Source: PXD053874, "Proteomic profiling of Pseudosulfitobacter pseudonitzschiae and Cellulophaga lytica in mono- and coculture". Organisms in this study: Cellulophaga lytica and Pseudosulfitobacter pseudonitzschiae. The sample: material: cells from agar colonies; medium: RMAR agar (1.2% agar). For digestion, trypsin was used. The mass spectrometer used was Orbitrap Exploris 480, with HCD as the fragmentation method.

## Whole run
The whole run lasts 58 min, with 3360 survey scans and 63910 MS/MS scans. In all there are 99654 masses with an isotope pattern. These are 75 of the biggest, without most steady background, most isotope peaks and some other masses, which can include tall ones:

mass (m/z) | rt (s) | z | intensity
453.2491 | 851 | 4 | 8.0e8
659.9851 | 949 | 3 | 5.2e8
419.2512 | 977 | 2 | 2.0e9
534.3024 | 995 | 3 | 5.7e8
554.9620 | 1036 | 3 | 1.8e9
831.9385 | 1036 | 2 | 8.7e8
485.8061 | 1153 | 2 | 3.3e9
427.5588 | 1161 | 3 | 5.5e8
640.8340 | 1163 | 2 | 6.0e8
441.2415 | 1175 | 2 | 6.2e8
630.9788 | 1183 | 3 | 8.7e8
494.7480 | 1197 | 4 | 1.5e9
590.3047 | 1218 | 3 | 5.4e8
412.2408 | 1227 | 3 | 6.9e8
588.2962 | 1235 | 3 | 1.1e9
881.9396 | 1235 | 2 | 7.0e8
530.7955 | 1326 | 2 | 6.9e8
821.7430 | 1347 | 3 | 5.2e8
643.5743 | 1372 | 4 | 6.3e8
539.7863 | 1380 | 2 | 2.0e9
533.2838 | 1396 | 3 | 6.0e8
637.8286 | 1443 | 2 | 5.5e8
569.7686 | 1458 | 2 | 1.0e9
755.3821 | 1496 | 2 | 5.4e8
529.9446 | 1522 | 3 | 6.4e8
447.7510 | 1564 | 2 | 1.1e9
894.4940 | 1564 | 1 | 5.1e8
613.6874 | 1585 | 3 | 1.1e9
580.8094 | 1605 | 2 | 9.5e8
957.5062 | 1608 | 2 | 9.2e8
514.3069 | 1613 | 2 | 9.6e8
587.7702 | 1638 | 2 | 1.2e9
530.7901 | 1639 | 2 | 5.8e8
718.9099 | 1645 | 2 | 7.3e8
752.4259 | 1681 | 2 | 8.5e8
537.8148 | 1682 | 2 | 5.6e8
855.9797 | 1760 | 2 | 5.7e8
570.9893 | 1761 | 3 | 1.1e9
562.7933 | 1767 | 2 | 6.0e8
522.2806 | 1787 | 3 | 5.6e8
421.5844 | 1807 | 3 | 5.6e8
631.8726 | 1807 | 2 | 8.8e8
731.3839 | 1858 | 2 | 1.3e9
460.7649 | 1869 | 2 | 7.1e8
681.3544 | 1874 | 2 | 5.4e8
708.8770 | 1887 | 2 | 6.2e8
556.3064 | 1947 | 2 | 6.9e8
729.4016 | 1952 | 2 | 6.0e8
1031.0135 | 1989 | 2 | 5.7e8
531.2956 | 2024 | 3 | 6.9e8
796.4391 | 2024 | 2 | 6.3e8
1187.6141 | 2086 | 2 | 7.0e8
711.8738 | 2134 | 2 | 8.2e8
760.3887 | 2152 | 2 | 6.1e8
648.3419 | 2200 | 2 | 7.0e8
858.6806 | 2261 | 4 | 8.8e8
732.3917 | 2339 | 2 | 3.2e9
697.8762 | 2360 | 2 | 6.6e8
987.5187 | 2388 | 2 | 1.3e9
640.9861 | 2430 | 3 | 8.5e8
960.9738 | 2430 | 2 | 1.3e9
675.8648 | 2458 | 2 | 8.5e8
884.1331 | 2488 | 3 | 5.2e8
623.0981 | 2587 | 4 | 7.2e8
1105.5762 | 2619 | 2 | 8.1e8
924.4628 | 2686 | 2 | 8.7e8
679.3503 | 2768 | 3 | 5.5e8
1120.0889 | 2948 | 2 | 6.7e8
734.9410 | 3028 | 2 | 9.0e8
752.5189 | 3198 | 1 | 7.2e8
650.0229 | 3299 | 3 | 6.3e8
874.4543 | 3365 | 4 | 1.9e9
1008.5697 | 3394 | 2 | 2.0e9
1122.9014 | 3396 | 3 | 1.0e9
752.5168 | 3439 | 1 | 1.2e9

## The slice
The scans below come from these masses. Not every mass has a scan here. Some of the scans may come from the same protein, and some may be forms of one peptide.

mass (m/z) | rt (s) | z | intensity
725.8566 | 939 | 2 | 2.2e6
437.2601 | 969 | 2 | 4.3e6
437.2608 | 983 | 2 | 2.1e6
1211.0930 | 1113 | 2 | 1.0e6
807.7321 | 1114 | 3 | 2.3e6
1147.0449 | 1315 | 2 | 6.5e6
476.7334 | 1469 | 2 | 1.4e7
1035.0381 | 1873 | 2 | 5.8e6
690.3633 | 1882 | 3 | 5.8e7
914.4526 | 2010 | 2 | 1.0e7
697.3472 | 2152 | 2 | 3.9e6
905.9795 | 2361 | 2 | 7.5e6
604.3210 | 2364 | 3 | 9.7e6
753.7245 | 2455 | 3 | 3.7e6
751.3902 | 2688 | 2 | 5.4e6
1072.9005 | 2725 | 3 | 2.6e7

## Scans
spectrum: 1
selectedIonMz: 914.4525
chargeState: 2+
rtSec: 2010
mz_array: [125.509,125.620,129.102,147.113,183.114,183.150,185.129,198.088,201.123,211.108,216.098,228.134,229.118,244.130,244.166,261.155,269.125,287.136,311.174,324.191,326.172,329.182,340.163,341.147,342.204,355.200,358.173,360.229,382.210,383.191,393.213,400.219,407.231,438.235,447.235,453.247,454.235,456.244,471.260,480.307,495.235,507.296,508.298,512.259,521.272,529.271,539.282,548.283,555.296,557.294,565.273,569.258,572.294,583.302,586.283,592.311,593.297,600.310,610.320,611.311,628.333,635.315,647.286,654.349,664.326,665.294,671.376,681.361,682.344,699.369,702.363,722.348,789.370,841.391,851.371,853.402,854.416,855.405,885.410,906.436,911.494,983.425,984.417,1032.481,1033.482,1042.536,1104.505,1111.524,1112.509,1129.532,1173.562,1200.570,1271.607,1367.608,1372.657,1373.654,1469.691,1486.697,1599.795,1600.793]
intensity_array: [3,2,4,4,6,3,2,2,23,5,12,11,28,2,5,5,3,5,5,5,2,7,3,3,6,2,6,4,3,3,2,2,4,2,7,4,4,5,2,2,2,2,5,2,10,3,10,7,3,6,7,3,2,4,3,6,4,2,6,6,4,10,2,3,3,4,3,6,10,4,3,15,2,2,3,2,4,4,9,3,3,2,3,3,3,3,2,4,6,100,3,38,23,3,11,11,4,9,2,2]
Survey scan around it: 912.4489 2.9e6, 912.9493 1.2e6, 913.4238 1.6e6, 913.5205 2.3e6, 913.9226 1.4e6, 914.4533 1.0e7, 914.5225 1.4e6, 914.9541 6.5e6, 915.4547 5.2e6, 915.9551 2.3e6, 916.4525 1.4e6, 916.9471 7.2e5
Fragment annotation: y1 (147.11) | y2 (261.16) | y3 (447.24) | y4 (548.28) | y5 (635.32) | y6 (722.35) | y7 (885.41) | y8 (1032.48) | y9 (1129.53) | y9^2 (565.27) | y10 (1200.57) | y11 (1271.61) | y12 (1372.66) | y13 (1486.70) | y14 (1599.80) | b2 (229.12) | b3 (342.20) | b4 (456.24) | b5 (557.29) | b6 (628.33) | b7 (699.37) | y1-18 (129.10) | y2-17 (244.13) | y9-18 (1111.52) | y9-17 (1112.51) | b2-18 (211.11) | b3-18 (324.19) | b4-18 (438.24) | b5-18 (539.28) | b6-18 (610.32) | b7-18 (681.36) | b7-17 (682.34) | a2 (201.12) | a7 (671.38) | NT-18 internal (198.09) | NT internal (216.10) | LN internal (228.13) | NTA-18 internal (269.13) | NTA internal (287.14) | LNT-18 internal (311.17) | LNT internal (329.18) | NTAA internal (358.17) | LNTA internal (400.22) | y8 M+1 (1033.48) | y12 M+1 (1373.65) | y14 M+1 (1600.79)
Suggested sequence: EVLNTAAPFYSSTWNK, probability 99%
From: DUF4835 domain-containing protein (Celly_3290, F0RF90)

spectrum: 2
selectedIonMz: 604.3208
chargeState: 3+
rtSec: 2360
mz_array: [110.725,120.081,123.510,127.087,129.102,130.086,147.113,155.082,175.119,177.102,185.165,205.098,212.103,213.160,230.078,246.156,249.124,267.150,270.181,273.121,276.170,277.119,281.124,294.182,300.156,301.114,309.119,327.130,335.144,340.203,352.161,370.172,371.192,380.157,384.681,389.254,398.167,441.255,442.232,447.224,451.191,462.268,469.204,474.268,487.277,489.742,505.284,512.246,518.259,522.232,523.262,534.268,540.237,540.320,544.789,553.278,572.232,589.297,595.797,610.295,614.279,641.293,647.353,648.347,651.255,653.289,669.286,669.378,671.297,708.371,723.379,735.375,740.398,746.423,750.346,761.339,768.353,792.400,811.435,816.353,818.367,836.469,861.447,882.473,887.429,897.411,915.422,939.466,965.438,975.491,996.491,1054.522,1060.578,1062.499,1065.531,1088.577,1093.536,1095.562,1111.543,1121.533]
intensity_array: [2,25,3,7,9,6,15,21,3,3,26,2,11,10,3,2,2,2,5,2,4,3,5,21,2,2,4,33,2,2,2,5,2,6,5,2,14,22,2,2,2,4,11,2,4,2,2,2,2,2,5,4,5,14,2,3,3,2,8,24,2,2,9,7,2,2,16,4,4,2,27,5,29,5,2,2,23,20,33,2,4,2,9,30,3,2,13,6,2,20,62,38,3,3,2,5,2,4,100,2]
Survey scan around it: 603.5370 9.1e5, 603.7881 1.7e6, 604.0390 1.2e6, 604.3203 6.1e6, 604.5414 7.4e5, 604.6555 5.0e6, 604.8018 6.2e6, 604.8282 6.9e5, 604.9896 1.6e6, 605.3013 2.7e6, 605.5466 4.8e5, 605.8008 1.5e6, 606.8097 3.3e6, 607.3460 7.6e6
Fragment annotation: y1 (175.12) | y4 (523.26) | y5 (610.30) | y6 (723.38) | y7 (836.47) | y9 (1065.53) | b4 (534.27) | b5 (647.35) | b6 (746.42) | b7 (861.45) | b8 (975.49) | b9 (1088.58) | b9^2 (544.79) | a9 (1060.58) | imm(F) (120.08)
Suggested sequence: TRFELVDNILSNAYR, probability 99%
From: DUF4835 domain-containing protein (Celly_3290, F0RF90)

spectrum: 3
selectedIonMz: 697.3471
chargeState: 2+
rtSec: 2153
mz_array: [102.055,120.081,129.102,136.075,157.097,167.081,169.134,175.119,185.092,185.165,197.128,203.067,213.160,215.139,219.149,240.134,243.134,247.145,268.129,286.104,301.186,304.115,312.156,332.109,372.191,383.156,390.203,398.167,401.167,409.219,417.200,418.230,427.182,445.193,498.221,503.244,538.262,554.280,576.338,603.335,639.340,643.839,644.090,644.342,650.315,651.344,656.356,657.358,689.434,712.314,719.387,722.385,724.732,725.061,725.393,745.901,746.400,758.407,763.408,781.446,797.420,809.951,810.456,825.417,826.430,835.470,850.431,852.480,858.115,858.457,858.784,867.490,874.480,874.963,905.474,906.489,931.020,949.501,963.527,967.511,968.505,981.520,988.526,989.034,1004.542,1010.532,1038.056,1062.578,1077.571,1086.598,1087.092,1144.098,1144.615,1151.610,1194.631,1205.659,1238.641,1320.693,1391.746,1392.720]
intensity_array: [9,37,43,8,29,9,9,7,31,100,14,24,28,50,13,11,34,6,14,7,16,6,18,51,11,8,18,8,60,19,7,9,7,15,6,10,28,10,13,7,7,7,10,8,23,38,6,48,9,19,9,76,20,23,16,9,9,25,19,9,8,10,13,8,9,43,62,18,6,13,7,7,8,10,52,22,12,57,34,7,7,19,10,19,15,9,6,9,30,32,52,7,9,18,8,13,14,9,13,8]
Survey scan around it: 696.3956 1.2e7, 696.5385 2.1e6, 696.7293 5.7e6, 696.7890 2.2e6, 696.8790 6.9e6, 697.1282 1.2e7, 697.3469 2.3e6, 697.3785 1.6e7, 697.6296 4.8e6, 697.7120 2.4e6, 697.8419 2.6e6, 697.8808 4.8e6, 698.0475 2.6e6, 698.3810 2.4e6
Fragment annotation: y3 (301.19) | y5 (503.24) | y6 (650.32) | y8 (850.43) | y9 (949.50) | y10 (1062.58) | b2 (203.07) | b3 (332.11) | b4 (445.19) | y1-18 (129.10) | b4-18 (427.18) | a3 (304.12) | a4 (417.20) | imm(E) (102.06) | imm(F) (120.08)
Suggested sequence: SDEIVSIFSDGPK, probability 99%
From: DUF4835 domain-containing protein (Celly_3290, F0RF90)
Likely co-fragmented peptide: VIPSTDPVDLEKVADKNGAIALEFSR, charge 4, m/z 696.88; its peaks: y1 (175.12) | b2 (213.16) | y3 (409.22) | y4 (538.26) | y5 (651.34) | y6 (722.39) | y7 (835.47) | y9 (963.53) | y10 (1077.57) | y11 (1205.66) | y12 (1320.69)

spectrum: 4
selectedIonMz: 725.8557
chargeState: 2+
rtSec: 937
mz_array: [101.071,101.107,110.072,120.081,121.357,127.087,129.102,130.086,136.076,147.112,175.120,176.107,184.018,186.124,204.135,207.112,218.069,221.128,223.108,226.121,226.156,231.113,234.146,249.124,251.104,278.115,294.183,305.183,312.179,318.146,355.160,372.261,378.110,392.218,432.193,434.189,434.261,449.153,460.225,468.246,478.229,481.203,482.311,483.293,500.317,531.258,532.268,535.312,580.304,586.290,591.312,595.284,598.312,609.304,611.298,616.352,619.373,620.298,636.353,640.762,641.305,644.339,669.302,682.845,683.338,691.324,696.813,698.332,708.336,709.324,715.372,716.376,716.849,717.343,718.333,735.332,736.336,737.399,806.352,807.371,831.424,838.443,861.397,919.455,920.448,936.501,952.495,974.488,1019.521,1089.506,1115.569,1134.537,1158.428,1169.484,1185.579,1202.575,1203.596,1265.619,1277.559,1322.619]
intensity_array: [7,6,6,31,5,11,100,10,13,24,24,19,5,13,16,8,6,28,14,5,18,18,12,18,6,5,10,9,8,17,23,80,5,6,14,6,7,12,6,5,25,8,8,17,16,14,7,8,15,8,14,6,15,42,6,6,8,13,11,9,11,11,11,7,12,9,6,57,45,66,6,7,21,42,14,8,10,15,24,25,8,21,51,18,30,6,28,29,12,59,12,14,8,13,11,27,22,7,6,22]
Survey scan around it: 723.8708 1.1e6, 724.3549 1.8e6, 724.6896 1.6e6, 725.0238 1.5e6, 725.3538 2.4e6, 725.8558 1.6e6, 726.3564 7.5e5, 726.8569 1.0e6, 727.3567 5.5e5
Fragment annotation: y1 (147.11) | y2 (204.14) | y3 (305.18) | y4 (392.22) | y6 (620.30) | y7 (735.33) | y8 (806.35) | y9 (919.46) | y9^2 (460.23) | b2 (186.12) | b4 (432.19) | b5 (531.26) | b6 (644.34) | b7 (715.37) | y1-18 (129.10) | y1-17 (130.09) | a1 (101.11) | a6 (616.35) | precursor-17^2 (716.85) | b7 M+1 (716.38) | y7 M+1 (736.34)
Suggested sequence: KGMDVLADNNSTGK as its M+1 isotope, probability 90%
From: DUF4835 domain-containing protein (Celly_3290, F0RF90)

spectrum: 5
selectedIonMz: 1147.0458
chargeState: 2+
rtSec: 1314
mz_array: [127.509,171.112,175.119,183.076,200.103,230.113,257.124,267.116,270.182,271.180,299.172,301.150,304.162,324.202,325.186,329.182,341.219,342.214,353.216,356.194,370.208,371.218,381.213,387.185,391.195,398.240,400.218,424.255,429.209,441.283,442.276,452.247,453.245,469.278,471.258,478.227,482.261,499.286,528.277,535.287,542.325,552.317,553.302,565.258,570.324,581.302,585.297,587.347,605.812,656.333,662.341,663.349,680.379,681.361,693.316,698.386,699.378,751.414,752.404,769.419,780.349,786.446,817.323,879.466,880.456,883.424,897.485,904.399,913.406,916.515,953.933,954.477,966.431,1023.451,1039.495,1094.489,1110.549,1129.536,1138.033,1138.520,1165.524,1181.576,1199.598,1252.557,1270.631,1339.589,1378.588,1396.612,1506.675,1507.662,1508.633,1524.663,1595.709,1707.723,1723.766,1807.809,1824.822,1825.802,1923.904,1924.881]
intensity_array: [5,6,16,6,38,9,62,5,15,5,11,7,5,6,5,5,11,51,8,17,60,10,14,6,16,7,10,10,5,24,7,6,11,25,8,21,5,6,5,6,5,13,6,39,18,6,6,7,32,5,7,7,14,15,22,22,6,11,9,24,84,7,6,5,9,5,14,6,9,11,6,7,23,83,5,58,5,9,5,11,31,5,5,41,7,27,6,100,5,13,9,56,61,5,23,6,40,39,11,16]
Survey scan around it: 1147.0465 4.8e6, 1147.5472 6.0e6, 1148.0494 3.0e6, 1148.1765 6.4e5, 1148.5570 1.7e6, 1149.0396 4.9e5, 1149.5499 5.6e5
Fragment annotation: y1 (175.12) | y2 (304.16) | y3 (391.20) | y4 (478.23) | y5 (565.26) | y6 (693.32) | y7 (780.35) | y8 (966.43) | y9 (1023.45) | y10 (1094.49) | y11 (1165.52) | y12 (1252.56) | y13 (1339.59) | y14 (1396.61) | y15 (1524.66) | y16 (1595.71) | y17 (1723.77) | y18 (1824.82) | b2 (200.10) | b3 (257.12) | b4 (370.21) | b5 (469.28) | b6 (570.32) | b7 (698.39) | b8 (769.42) | b9 (897.49) | b13 (1199.60) | b14 (1270.63) | y14-18 (1378.59) | y18-17^2 (904.40) | y19-17^2 (953.93) | b2-17 (183.08) | b5-17 (452.25) | b6-18 (552.32) | b6-17 (553.30) | b7-18 (680.38) | b7-17 (681.36) | b8-18 (751.41) | b9-18 (879.47) | b9-17 (880.46) | b12-18 (1110.55) | a4 (342.21) | a5 (441.28) | precursor-18^2 (1138.03) | GI internal (171.11) | TQ internal (230.11) | GIV internal (270.18) | QGI internal (299.17) | TQA internal (301.15) | VTQ internal (329.18) | QGIV internal (398.24) | VTQA internal (400.22) | TQAQ internal (429.21)
Suggested sequence: AQGIVTQAQGSSAAGWSQSSSER, probability 99%
From: DUF4835 domain-containing protein (Celly_3290, F0RF90)

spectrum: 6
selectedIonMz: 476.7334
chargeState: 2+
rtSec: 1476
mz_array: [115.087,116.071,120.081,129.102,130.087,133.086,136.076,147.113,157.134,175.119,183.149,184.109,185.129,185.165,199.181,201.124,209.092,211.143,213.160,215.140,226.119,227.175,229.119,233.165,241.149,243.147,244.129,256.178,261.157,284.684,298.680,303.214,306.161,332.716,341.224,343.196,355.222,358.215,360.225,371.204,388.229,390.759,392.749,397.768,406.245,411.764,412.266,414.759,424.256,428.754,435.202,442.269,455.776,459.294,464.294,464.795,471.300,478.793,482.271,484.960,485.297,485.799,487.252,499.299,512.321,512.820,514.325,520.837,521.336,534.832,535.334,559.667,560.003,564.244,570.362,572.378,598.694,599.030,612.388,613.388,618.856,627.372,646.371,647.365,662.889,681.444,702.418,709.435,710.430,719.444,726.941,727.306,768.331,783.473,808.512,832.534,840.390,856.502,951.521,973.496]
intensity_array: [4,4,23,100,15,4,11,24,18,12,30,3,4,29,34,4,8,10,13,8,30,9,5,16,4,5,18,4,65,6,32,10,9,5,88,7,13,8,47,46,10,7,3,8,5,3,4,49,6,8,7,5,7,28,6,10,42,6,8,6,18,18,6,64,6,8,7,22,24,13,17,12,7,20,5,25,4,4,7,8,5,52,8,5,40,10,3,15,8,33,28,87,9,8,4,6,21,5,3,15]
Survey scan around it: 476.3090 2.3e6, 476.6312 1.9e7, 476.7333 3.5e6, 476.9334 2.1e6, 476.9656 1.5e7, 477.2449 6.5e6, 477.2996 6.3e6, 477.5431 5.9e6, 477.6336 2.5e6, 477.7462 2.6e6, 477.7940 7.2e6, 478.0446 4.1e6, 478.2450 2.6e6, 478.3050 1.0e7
Fragment annotation: y1 (147.11) | y2 (261.16) | y6 (768.33) | b2 (185.13) | y1-18 (129.10) | y1-17 (130.09) | y2-18 (243.15) | y2-17 (244.13) | a2 (157.13) | imm(F) (120.08)
Suggested sequence: ALNDFMNK, probability 80%
From: DUF4835 domain-containing protein (Celly_3290, F0RF90), if the peptide is right
Likely co-fragmented peptide: RVDKPIFLVVNK, charge 3, m/z 476.63; its peaks: b2 (256.18) | y3 (360.23) | b3 (371.20) | y4 (459.29) | b4 (499.30) | y5 (572.38) | b6 (709.44) | y6 (719.44) | y7 (832.53) | b7 (856.50)

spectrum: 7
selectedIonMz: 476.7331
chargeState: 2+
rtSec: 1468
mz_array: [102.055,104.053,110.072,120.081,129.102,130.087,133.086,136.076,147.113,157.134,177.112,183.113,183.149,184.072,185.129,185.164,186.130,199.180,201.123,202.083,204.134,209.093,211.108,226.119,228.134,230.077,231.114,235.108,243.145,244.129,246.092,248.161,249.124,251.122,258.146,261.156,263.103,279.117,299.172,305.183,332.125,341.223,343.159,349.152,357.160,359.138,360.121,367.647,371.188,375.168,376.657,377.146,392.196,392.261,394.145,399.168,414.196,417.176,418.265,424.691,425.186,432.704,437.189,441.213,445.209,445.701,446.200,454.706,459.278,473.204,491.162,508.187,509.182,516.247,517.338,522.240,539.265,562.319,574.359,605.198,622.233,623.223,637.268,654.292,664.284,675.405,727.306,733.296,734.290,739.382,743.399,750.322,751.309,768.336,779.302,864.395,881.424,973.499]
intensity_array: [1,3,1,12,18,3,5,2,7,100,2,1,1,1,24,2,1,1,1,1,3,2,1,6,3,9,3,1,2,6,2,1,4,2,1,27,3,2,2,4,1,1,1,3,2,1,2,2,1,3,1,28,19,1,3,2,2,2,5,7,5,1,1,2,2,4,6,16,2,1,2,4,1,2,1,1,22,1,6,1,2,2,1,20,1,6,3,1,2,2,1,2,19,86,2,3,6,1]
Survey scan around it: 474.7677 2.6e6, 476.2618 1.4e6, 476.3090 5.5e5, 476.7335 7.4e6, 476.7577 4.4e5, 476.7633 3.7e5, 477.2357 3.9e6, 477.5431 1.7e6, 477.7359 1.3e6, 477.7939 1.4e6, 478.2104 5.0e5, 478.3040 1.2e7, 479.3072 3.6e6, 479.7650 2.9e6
Fragment annotation: y1 (147.11) | y2 (261.16) | y3 (392.20) | y4 (539.27) | y5 (654.29) | y6 (768.34) | y7 (881.42) | y7^2 (441.21) | b2 (185.13) | b3 (299.17) | b4 (414.20) | y1-18 (129.10) | y1-17 (130.09) | y2-18 (243.15) | y2-17 (244.13) | y3-17 (375.17) | y4-17 (522.24) | y5-17 (637.27) | y6-18 (750.32) | y6-17 (751.31) | y7-17 (864.40) | y7-17^2 (432.70) | a2 (157.13) | ND-28 internal (202.08) | LN internal (228.13) | ND internal (230.08) | DF-28 internal (235.11) | MN internal (246.09) | FM-28 internal (251.12) | DF internal (263.10) | FM internal (279.12) | LND internal (343.16) | NDF internal (377.15) | DFM internal (394.15) | NDFM internal (508.19) | imm(M) (104.05) | imm(F) (120.08) | b2 M+1 (186.13)
Suggested sequence: ALNDFMNK, probability 99%
From: DUF4835 domain-containing protein (Celly_3290, F0RF90)

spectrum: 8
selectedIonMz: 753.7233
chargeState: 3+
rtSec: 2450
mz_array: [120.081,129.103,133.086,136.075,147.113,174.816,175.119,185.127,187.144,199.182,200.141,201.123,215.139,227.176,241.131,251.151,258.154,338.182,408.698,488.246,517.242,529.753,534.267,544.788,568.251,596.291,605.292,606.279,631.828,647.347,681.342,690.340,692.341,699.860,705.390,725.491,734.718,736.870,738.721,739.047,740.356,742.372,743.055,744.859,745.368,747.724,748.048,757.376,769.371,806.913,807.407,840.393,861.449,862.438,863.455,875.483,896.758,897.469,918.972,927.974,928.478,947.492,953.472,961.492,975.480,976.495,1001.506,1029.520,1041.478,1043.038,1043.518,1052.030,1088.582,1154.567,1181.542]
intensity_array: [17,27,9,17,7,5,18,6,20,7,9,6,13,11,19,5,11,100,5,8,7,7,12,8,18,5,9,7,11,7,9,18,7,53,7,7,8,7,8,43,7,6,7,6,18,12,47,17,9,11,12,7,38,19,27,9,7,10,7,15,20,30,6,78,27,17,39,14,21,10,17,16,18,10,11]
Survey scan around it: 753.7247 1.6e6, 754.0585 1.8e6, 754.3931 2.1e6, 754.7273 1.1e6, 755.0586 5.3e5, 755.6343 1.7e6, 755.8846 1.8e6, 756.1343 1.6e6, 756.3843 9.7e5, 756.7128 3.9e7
Compared with scan 2, the neutral mass is about 448.21 Da heavier. Shared peaks include that scan's b4, b5, b7, b8, b9, b9^2 and y1.
Fragment annotation: y1 (175.12) | y2 (338.18) | y8^2 (529.75) | y11^2 (699.86) | y12^2 (757.38) | y13^2 (806.91) | y14^2 (863.46) | y15^2 (927.97) | y16^2 (1001.51) | b2 (258.15) | b4 (534.27) | b5 (647.35) | b7 (861.45) | b8 (975.48) | b8^2 (488.25) | b9 (1088.58) | b9^2 (544.79) | b16^2 (961.49) | b17^2 (1043.04) | y5-17 (769.37) | y6-17 (840.39) | y7-18 (953.47) | y8-17 (1041.48) | y9-17 (1154.57) | y15-18^2 (918.97) | b2-17 (241.13) | b4-17 (517.24) | a8 (947.49) | precursor-18^3 (747.72) | precursor-17^3 (748.05) | IL-28 internal (199.18) | LS internal (201.12) | IL internal (227.18) | imm(F) (120.08) | imm(Y) (136.08) | y15^2 M+1 (928.48)
Suggested sequence: TRFELVDNILSNAYREYR, probability 99%
From: DUF4835 domain-containing protein (Celly_3290, F0RF90)

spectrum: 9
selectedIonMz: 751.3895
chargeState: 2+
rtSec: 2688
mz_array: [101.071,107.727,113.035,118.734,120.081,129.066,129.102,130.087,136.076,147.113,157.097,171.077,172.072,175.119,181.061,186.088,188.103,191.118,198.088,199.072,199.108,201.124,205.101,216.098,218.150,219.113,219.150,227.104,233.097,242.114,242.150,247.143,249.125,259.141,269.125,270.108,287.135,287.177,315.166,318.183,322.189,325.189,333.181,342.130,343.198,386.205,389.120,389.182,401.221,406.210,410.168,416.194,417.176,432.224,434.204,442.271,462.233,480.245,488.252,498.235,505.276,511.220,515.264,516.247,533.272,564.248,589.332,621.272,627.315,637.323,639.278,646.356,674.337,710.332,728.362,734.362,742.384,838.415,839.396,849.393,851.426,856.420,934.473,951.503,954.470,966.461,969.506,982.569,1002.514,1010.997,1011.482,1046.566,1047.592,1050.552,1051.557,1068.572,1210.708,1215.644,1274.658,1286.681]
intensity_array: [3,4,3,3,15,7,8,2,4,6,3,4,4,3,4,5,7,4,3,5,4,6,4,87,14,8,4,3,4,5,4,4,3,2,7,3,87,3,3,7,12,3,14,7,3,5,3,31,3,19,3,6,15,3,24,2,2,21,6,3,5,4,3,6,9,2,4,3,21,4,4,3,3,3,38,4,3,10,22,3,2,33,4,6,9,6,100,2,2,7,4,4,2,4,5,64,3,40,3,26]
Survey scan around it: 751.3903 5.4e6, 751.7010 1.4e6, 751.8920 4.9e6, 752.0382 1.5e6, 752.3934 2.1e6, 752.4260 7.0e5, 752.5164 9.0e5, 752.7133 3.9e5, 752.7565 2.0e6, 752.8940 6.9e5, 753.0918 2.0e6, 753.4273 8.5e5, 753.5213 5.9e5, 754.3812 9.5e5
Fragment annotation: y1 (147.11) | y2 (218.15) | y3 (333.18) | y4 (480.25) | y5 (627.32) | y6 (728.36) | y7 (856.42) | y8 (969.51) | y9 (1068.57) | y10 (1215.64) | y11 (1286.68) | b2 (216.10) | b3 (287.14) | b4 (434.20) | b5 (533.27) | b6 (646.36) | y1-18 (129.10) | y1-17 (130.09) | y2-17 (201.12) | y3-18 (315.17) | y4-18 (462.23) | y7-18 (838.42) | y7-17 (839.40) | y8-18 (951.50) | b2-18 (198.09) | b2-17 (199.07) | b3-18 (269.13) | b3-17 (270.11) | b4-18 (416.19) | b4-17 (417.18) | b5-18 (515.26) | b5-17 (516.25) | a2 (188.10) | a3 (259.14) | a4 (406.21) | a5 (505.28) | precursor-18^2 (742.38) | NA internal (186.09) | AF-28 internal (191.12) | AF internal (219.11) | FV-28 internal (219.15) | LQ internal (242.15) | FV internal (247.14) | TF internal (249.13) | AFV internal (318.18) | LQT-18 internal (325.19) | LQT internal (343.20) | NAFV internal (432.22) | TFFD internal (511.22) | imm(Q) (101.07) | imm(F) (120.08)
Suggested sequence: TNAFVLQTFFDAK, probability 99%
From: DUF4835 domain-containing protein (Celly_3290, F0RF90)

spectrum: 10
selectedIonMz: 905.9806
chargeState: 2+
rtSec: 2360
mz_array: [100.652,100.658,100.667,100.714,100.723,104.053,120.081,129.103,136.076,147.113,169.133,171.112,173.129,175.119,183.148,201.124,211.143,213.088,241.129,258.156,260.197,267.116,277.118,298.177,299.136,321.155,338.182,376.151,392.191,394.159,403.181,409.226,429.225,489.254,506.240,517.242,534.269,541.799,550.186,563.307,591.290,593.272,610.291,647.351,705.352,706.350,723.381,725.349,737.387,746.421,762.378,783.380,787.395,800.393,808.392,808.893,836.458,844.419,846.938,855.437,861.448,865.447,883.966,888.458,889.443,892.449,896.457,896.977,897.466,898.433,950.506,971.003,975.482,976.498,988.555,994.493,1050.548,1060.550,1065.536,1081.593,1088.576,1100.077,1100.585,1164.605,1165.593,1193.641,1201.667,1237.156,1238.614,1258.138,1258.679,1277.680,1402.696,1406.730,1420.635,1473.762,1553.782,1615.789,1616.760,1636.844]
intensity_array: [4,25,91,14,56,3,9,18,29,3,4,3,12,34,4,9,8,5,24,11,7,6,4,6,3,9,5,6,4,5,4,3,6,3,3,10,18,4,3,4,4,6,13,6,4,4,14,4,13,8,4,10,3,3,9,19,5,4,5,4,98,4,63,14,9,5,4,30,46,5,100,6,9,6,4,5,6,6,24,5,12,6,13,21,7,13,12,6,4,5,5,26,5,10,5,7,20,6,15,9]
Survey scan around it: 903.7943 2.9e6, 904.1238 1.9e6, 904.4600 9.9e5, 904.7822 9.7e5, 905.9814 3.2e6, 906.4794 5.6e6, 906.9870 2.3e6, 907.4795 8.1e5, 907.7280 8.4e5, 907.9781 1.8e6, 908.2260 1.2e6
Same neutral mass as scan 2, in a different charge state and at about the same time. The peaks in common include scan 2's b7, b8, b9, y1, y5, y6, y7 and y9.
Fragment annotation: y1 (175.12) | y2 (338.18) | y3 (409.23) | y5 (610.29) | y6 (723.38) | y7 (836.46) | y8 (950.51) | y9 (1065.54) | y10 (1164.61) | y11 (1277.68) | y12 (1406.73) | y13 (1553.78) | y14^2 (855.44) | b2 (258.16) | b4 (534.27) | b5 (647.35) | b6 (746.42) | b7 (861.45) | b8 (975.48) | b9 (1088.58) | b10 (1201.67) | b13 (1473.76) | b13^2 (737.39) | b14 (1636.84) | y2-17 (321.16) | y3-17 (392.19) | y4-17 (506.24) | y5-17 (593.27) | y6-17 (706.35) | y14-17^2 (846.94) | b2-17 (241.13) | b4-17 (517.24) | b7-17 (844.42) | precursor-18^2 (896.98) | precursor-17^2 (897.47) | LS-28 internal (173.13) | LS internal (201.12) | FE internal (277.12) | imm(F) (120.08) | imm(Y) (136.08)
Suggested sequence: TRFELVDNILSNAYR, probability 99%
From: DUF4835 domain-containing protein (Celly_3290, F0RF90)

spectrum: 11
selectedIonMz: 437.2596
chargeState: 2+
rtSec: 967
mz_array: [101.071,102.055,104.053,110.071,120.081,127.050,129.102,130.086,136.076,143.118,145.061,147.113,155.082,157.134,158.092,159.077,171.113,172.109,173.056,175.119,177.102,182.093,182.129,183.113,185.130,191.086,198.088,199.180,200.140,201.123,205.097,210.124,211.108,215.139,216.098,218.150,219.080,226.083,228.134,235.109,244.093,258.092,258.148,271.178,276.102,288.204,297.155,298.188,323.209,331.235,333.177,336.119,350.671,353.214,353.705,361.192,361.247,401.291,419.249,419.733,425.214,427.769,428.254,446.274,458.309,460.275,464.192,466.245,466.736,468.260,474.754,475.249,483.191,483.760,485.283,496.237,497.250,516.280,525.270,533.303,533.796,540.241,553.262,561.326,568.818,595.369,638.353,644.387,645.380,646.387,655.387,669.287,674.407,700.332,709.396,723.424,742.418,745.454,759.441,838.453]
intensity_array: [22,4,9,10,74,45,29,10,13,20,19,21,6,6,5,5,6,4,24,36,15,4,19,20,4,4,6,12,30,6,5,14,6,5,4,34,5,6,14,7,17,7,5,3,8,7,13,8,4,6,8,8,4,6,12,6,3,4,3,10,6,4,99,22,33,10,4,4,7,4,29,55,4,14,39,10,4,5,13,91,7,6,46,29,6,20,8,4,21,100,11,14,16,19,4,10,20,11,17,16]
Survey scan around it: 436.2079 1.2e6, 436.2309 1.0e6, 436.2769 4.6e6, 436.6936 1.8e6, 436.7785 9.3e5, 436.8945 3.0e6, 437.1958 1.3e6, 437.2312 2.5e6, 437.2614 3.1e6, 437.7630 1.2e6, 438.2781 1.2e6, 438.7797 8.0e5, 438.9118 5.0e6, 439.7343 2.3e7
Fragment annotation: y1 (175.12) | y2 (288.20) | y4 (446.27) | y5 (533.30) | y6 (646.39) | y7 (745.45) | b2 (228.13) | b4 (428.25) | y1-17 (158.09) | y2-17 (271.18) | y5-17 (516.28) | y5-18^2 (258.15) | b2-18 (210.12) | b2-17 (211.11) | b3-18 (323.21) | a1 (101.07) | a2 (200.14)
Suggested sequence: QVISGTLR, probability 90%
From: DUF4835 domain-containing protein (Celly_3290, F0RF90)
Likely co-fragmented peptide: GDFGYDAK, charge 2, m/z 436.69; its peaks: y1 (147.11) | b2 (173.06) | y2 (218.15) | y3 (333.18) | y4 (496.24) | y5 (553.26) | y6 (700.33)

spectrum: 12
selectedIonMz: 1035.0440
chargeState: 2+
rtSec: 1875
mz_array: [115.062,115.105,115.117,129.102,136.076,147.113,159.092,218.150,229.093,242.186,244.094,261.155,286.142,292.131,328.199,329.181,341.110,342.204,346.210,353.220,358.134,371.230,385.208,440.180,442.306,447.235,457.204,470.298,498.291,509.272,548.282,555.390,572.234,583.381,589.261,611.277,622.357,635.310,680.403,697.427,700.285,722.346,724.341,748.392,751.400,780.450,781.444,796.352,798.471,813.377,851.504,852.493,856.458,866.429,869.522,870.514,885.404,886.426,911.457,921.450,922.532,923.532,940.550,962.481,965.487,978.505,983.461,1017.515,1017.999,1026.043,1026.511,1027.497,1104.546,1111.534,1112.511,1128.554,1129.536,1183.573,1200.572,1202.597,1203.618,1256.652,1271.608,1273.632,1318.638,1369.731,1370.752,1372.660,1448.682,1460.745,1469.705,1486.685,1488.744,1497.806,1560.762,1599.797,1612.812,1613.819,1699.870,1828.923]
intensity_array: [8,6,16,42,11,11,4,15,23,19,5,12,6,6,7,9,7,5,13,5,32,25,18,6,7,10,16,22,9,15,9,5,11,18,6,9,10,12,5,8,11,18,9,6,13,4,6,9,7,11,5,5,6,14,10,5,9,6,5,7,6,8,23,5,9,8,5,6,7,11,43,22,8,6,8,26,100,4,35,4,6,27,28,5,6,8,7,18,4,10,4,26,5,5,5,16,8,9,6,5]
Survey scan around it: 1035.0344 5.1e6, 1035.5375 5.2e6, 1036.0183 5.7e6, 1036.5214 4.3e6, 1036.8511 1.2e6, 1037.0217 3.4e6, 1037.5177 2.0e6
Compared with scan 1, this peptide measures about 241.18 Da heavier. Recurring here: that scan's y6, y7, y9, y10, y11, y12, y13 and y14. Shifted by that mass: that scan's b2 to 470.30 (b4 here), b3 to 583.38 (b5 here), b4 to 697.43 (b6 here), b5 to 798.47 (b7 here), b6 to 869.52 (b8 here).
Fragment annotation: y1 (147.11) | y2 (261.16) | y3 (447.24) | y4 (548.28) | y5 (635.31) | y6 (722.35) | y7 (885.40) | y9 (1129.54) | y10 (1200.57) | y11 (1271.61) | y12 (1372.66) | y13 (1486.69) | y14 (1599.80) | y17^2 (978.51) | b2 (242.19) | b3 (371.23) | b4 (470.30) | b5 (583.38) | b6 (697.43) | b7 (798.47) | b8 (869.52) | b9 (940.55) | y1-18 (129.10) | y9-18 (1111.53) | y9-17 (1112.51) | b3-18 (353.22) | b6-17 (680.40) | b7-18 (780.45) | b7-17 (781.44) | b8-18 (851.50) | b8-17 (852.49) | b9-18 (922.53) | b9-17 (923.53) | a4 (442.31) | a5 (555.39) | precursor-18^2 (1026.04) | precursor-17^2 (1026.51) | LNT internal (329.18) | EVL internal (342.20) | imm(Y) (136.08) | imm(W) (159.09)
Suggested sequence: LKEVLNTAAPFYSSTWNK, probability 99%
From: DUF4835 domain-containing protein (Celly_3290, F0RF90)

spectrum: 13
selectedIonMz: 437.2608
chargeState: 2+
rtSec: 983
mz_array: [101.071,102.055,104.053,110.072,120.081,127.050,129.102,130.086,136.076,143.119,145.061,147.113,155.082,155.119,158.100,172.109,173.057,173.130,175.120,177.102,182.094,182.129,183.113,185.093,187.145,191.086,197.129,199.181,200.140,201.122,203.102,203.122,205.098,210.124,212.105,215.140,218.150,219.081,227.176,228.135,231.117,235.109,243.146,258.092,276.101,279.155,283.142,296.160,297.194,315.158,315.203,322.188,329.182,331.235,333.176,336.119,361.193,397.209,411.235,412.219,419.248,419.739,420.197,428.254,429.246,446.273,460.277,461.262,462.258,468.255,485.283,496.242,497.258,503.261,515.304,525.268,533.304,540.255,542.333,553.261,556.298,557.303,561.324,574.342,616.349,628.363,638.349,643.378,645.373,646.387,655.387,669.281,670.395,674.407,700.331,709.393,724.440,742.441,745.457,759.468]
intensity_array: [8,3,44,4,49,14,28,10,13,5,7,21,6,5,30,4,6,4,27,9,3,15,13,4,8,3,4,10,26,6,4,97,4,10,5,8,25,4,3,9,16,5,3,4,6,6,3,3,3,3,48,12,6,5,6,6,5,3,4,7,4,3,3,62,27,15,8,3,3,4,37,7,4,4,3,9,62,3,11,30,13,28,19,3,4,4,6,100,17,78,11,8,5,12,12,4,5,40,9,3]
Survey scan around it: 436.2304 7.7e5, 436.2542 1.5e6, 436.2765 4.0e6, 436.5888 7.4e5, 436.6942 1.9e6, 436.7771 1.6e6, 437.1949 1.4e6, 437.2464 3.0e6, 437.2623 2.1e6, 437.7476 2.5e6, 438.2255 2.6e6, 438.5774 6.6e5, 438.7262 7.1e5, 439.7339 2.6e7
Fragment annotation: y1 (147.11) | y2 (218.15) | y3 (331.24) | y4 (460.28) | y5 (561.32) | y6 (674.41) | y1-18 (129.10) | y1-17 (130.09) | y2-18 (200.14) | y2-17 (201.12) | b2-18 (182.09) | b3-17 (296.16) | b4-17 (397.21) | b5-18 (525.27) | b6-18 (638.35) | b7-18 (709.39) | a1 (101.07) | a2 (172.11) | precursor-18^2 (428.25) | imm(E) (102.06)
Suggested sequence: QALTEIAK, probability 90%; alternatively QVISGTLR, probability 10%
More than one sequence is compatible with the scan.
Likely co-fragmented peptide: MVTINPAK, charge 2, m/z 437.25; its peaks: b2 (231.12) | y3 (315.20) | y4 (429.25) | y5 (542.33) | y6 (643.38) | y7 (742.44)

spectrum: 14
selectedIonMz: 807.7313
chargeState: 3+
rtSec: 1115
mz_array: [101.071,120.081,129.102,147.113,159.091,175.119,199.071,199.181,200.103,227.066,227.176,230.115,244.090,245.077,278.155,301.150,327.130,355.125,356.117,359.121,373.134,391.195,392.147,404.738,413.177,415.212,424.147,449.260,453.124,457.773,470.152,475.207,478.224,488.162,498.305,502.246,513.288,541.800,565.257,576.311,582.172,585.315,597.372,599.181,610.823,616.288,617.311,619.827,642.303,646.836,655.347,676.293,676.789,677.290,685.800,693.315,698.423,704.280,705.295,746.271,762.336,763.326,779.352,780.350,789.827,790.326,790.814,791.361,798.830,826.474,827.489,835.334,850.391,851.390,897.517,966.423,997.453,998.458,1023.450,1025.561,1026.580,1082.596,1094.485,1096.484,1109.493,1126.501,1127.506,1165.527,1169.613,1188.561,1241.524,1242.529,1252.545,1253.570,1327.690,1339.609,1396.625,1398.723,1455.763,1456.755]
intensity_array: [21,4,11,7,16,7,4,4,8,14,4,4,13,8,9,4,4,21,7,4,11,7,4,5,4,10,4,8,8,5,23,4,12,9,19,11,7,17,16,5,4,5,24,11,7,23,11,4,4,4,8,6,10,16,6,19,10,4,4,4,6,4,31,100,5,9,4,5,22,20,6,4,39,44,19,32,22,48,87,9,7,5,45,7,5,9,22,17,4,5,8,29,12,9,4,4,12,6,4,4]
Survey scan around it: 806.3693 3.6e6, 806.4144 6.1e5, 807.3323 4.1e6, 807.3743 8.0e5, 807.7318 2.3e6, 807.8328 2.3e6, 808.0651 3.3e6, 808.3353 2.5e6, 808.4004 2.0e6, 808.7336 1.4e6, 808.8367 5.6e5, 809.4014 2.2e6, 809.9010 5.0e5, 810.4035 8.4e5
Relative to scan 5, this peptide measures about 128.10 Da heavier. Recurring here: that scan's y7, y8, y9, y10, y11, y12, y13 and y14. Moved by the same mass: scan 5's b4 to 498.31 (b5 here), b5 to 597.37 (b6 here), b6 to 698.42 (b7 here), b7 to 826.47 (b8 here), b8 to 897.52 (b9 here).
Fragment annotation: y1 (175.12) | y3 (391.20) | y4 (478.22) | y5 (565.26) | y6 (693.32) | y7 (780.35) | y8 (966.42) | y9 (1023.45) | y10 (1094.49) | y11 (1165.53) | y12 (1252.55) | y13 (1339.61) | y14 (1396.63) | b5 (498.31) | b6 (597.37) | b7 (698.42) | b8 (826.47) | b9 (897.52) | b9^2 (449.26) | b10 (1025.56) | b10^2 (513.29) | b11 (1082.60) | b11^2 (541.80) | b12 (1169.61) | b12^2 (585.32) | b14 (1327.69) | b15 (1398.72) | b16 (1455.76) | y6-17 (676.29) | y7-18 (762.34) | y7-17 (763.33) | y8-17^2 (475.21) | y16-17^2 (789.83) | b8-18^2 (404.74) | b12-18^2 (576.31) | b13-18^2 (619.83) | b14-18^2 (655.35) | AQ internal (200.10) | TQ internal (230.12) | TQA internal (301.15) | imm(Q) (101.07) | imm(W) (159.09) | y16-17^2 M+1 (790.33) | b16 M+1 (1456.76)
Suggested sequence: KAQGIVTQAQGSSAAGWSQSSSER, probability 99%
From: DUF4835 domain-containing protein (Celly_3290, F0RF90)
Likely co-fragmented peptide: EDQDEFAYNSHMK, charge 2, m/z 807.33; its peaks: y1 (147.11) | b2 (245.08) | y2 (278.16) | b3 (373.13) | y3 (415.21) | b4 (488.16) | y4 (502.25) | y5 (616.29) | y6 (779.35) | y7 (850.39) | y8 (997.45) | y9 (1126.50) | y10 (1241.52)

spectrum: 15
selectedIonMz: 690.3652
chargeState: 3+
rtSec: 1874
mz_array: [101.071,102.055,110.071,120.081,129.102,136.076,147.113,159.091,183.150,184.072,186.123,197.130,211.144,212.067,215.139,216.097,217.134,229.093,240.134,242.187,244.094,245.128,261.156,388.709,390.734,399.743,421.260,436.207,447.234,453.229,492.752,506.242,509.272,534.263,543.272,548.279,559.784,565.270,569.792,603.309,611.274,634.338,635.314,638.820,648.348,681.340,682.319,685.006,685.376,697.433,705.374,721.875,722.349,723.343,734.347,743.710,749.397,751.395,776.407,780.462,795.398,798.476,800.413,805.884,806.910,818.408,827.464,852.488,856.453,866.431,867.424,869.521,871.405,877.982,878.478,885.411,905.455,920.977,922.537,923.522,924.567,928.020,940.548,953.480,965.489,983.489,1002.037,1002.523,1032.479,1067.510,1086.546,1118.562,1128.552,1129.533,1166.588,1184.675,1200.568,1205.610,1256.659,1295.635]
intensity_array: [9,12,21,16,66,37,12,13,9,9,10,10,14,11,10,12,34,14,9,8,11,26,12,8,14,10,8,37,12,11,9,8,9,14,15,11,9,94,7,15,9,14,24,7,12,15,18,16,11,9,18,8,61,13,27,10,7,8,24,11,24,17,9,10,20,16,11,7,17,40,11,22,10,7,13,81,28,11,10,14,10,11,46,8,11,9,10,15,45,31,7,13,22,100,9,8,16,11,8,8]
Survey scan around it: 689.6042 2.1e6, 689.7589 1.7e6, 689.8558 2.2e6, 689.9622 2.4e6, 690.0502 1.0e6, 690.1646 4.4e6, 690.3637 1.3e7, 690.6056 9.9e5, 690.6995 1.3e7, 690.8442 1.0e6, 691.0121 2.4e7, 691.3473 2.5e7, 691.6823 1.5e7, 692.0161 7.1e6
Same neutral mass as scan 12, at another charge and at about the same time. Recurring here: that scan's y2, y3, y4, y5, y6, y7, y9 and y10.
Fragment annotation: y1 (147.11) | y2 (261.16) | y3 (447.23) | y4 (548.28) | y5 (635.31) | y6 (722.35) | y7 (885.41) | y8 (1032.48) | y9 (1129.53) | y9^2 (565.27) | y10 (1200.57) | b2 (242.19) | b6 (697.43) | b7 (798.48) | b7^2 (399.74) | b9 (940.55) | b11 (1184.68) | y1-18 (129.10) | y16-18^2 (905.46) | b7-18 (780.46) | b7-18^2 (390.73) | b8-17 (852.49) | b9-18 (922.54) | b9-17 (923.52) | b17-17^2 (953.48) | NT internal (216.10) | PF-28 internal (217.13) | AAP internal (240.13) | PF internal (245.13) | imm(E) (102.06) | imm(F) (120.08) | imm(Y) (136.08) | imm(W) (159.09)
Suggested sequence: LKEVLNTAAPFYSSTWNK, probability 99%
From: DUF4835 domain-containing protein (Celly_3290, F0RF90)

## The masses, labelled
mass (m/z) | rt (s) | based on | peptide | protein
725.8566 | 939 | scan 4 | KGMDVLADNNSTGK as its M+1 isotope | DUF4835 domain-containing protein (F0RF90)
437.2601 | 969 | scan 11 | QVISGTLR | DUF4835 domain-containing protein (F0RF90)
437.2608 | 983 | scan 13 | QALTEIAK | -
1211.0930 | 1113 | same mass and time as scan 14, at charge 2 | KAQGIVTQAQGSSAAGWSQSSSER | DUF4835 domain-containing protein (F0RF90)
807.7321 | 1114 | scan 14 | KAQGIVTQAQGSSAAGWSQSSSER | DUF4835 domain-containing protein (F0RF90)
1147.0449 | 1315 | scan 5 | AQGIVTQAQGSSAAGWSQSSSER | DUF4835 domain-containing protein (F0RF90)
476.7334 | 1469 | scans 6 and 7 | ALNDFMNK | DUF4835 domain-containing protein (F0RF90)
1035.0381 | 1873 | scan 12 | LKEVLNTAAPFYSSTWNK | DUF4835 domain-containing protein (F0RF90)
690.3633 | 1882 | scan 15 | LKEVLNTAAPFYSSTWNK | DUF4835 domain-containing protein (F0RF90)
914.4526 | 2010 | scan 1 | EVLNTAAPFYSSTWNK | DUF4835 domain-containing protein (F0RF90)
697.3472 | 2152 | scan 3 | SDEIVSIFSDGPK | DUF4835 domain-containing protein (F0RF90)
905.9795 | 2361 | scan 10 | TRFELVDNILSNAYR | DUF4835 domain-containing protein (F0RF90)
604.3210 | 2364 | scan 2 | TRFELVDNILSNAYR | DUF4835 domain-containing protein (F0RF90)
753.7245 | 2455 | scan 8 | TRFELVDNILSNAYREYR | DUF4835 domain-containing protein (F0RF90)
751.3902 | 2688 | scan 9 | TNAFVLQTFFDAK | DUF4835 domain-containing protein (F0RF90)
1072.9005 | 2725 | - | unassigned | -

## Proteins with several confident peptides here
- Scans 1, 2, 3, 4, 5, 7, 8, 9, 10, 11, 12, 14 and 15: 11 peptides of DUF4835 domain-containing protein (Celly_3290, F0RF90). These scans cover residues 47-54, 164-205, 214-235, 245-270 and 276-293 of its 296 residues. Scan 6 may belong here too.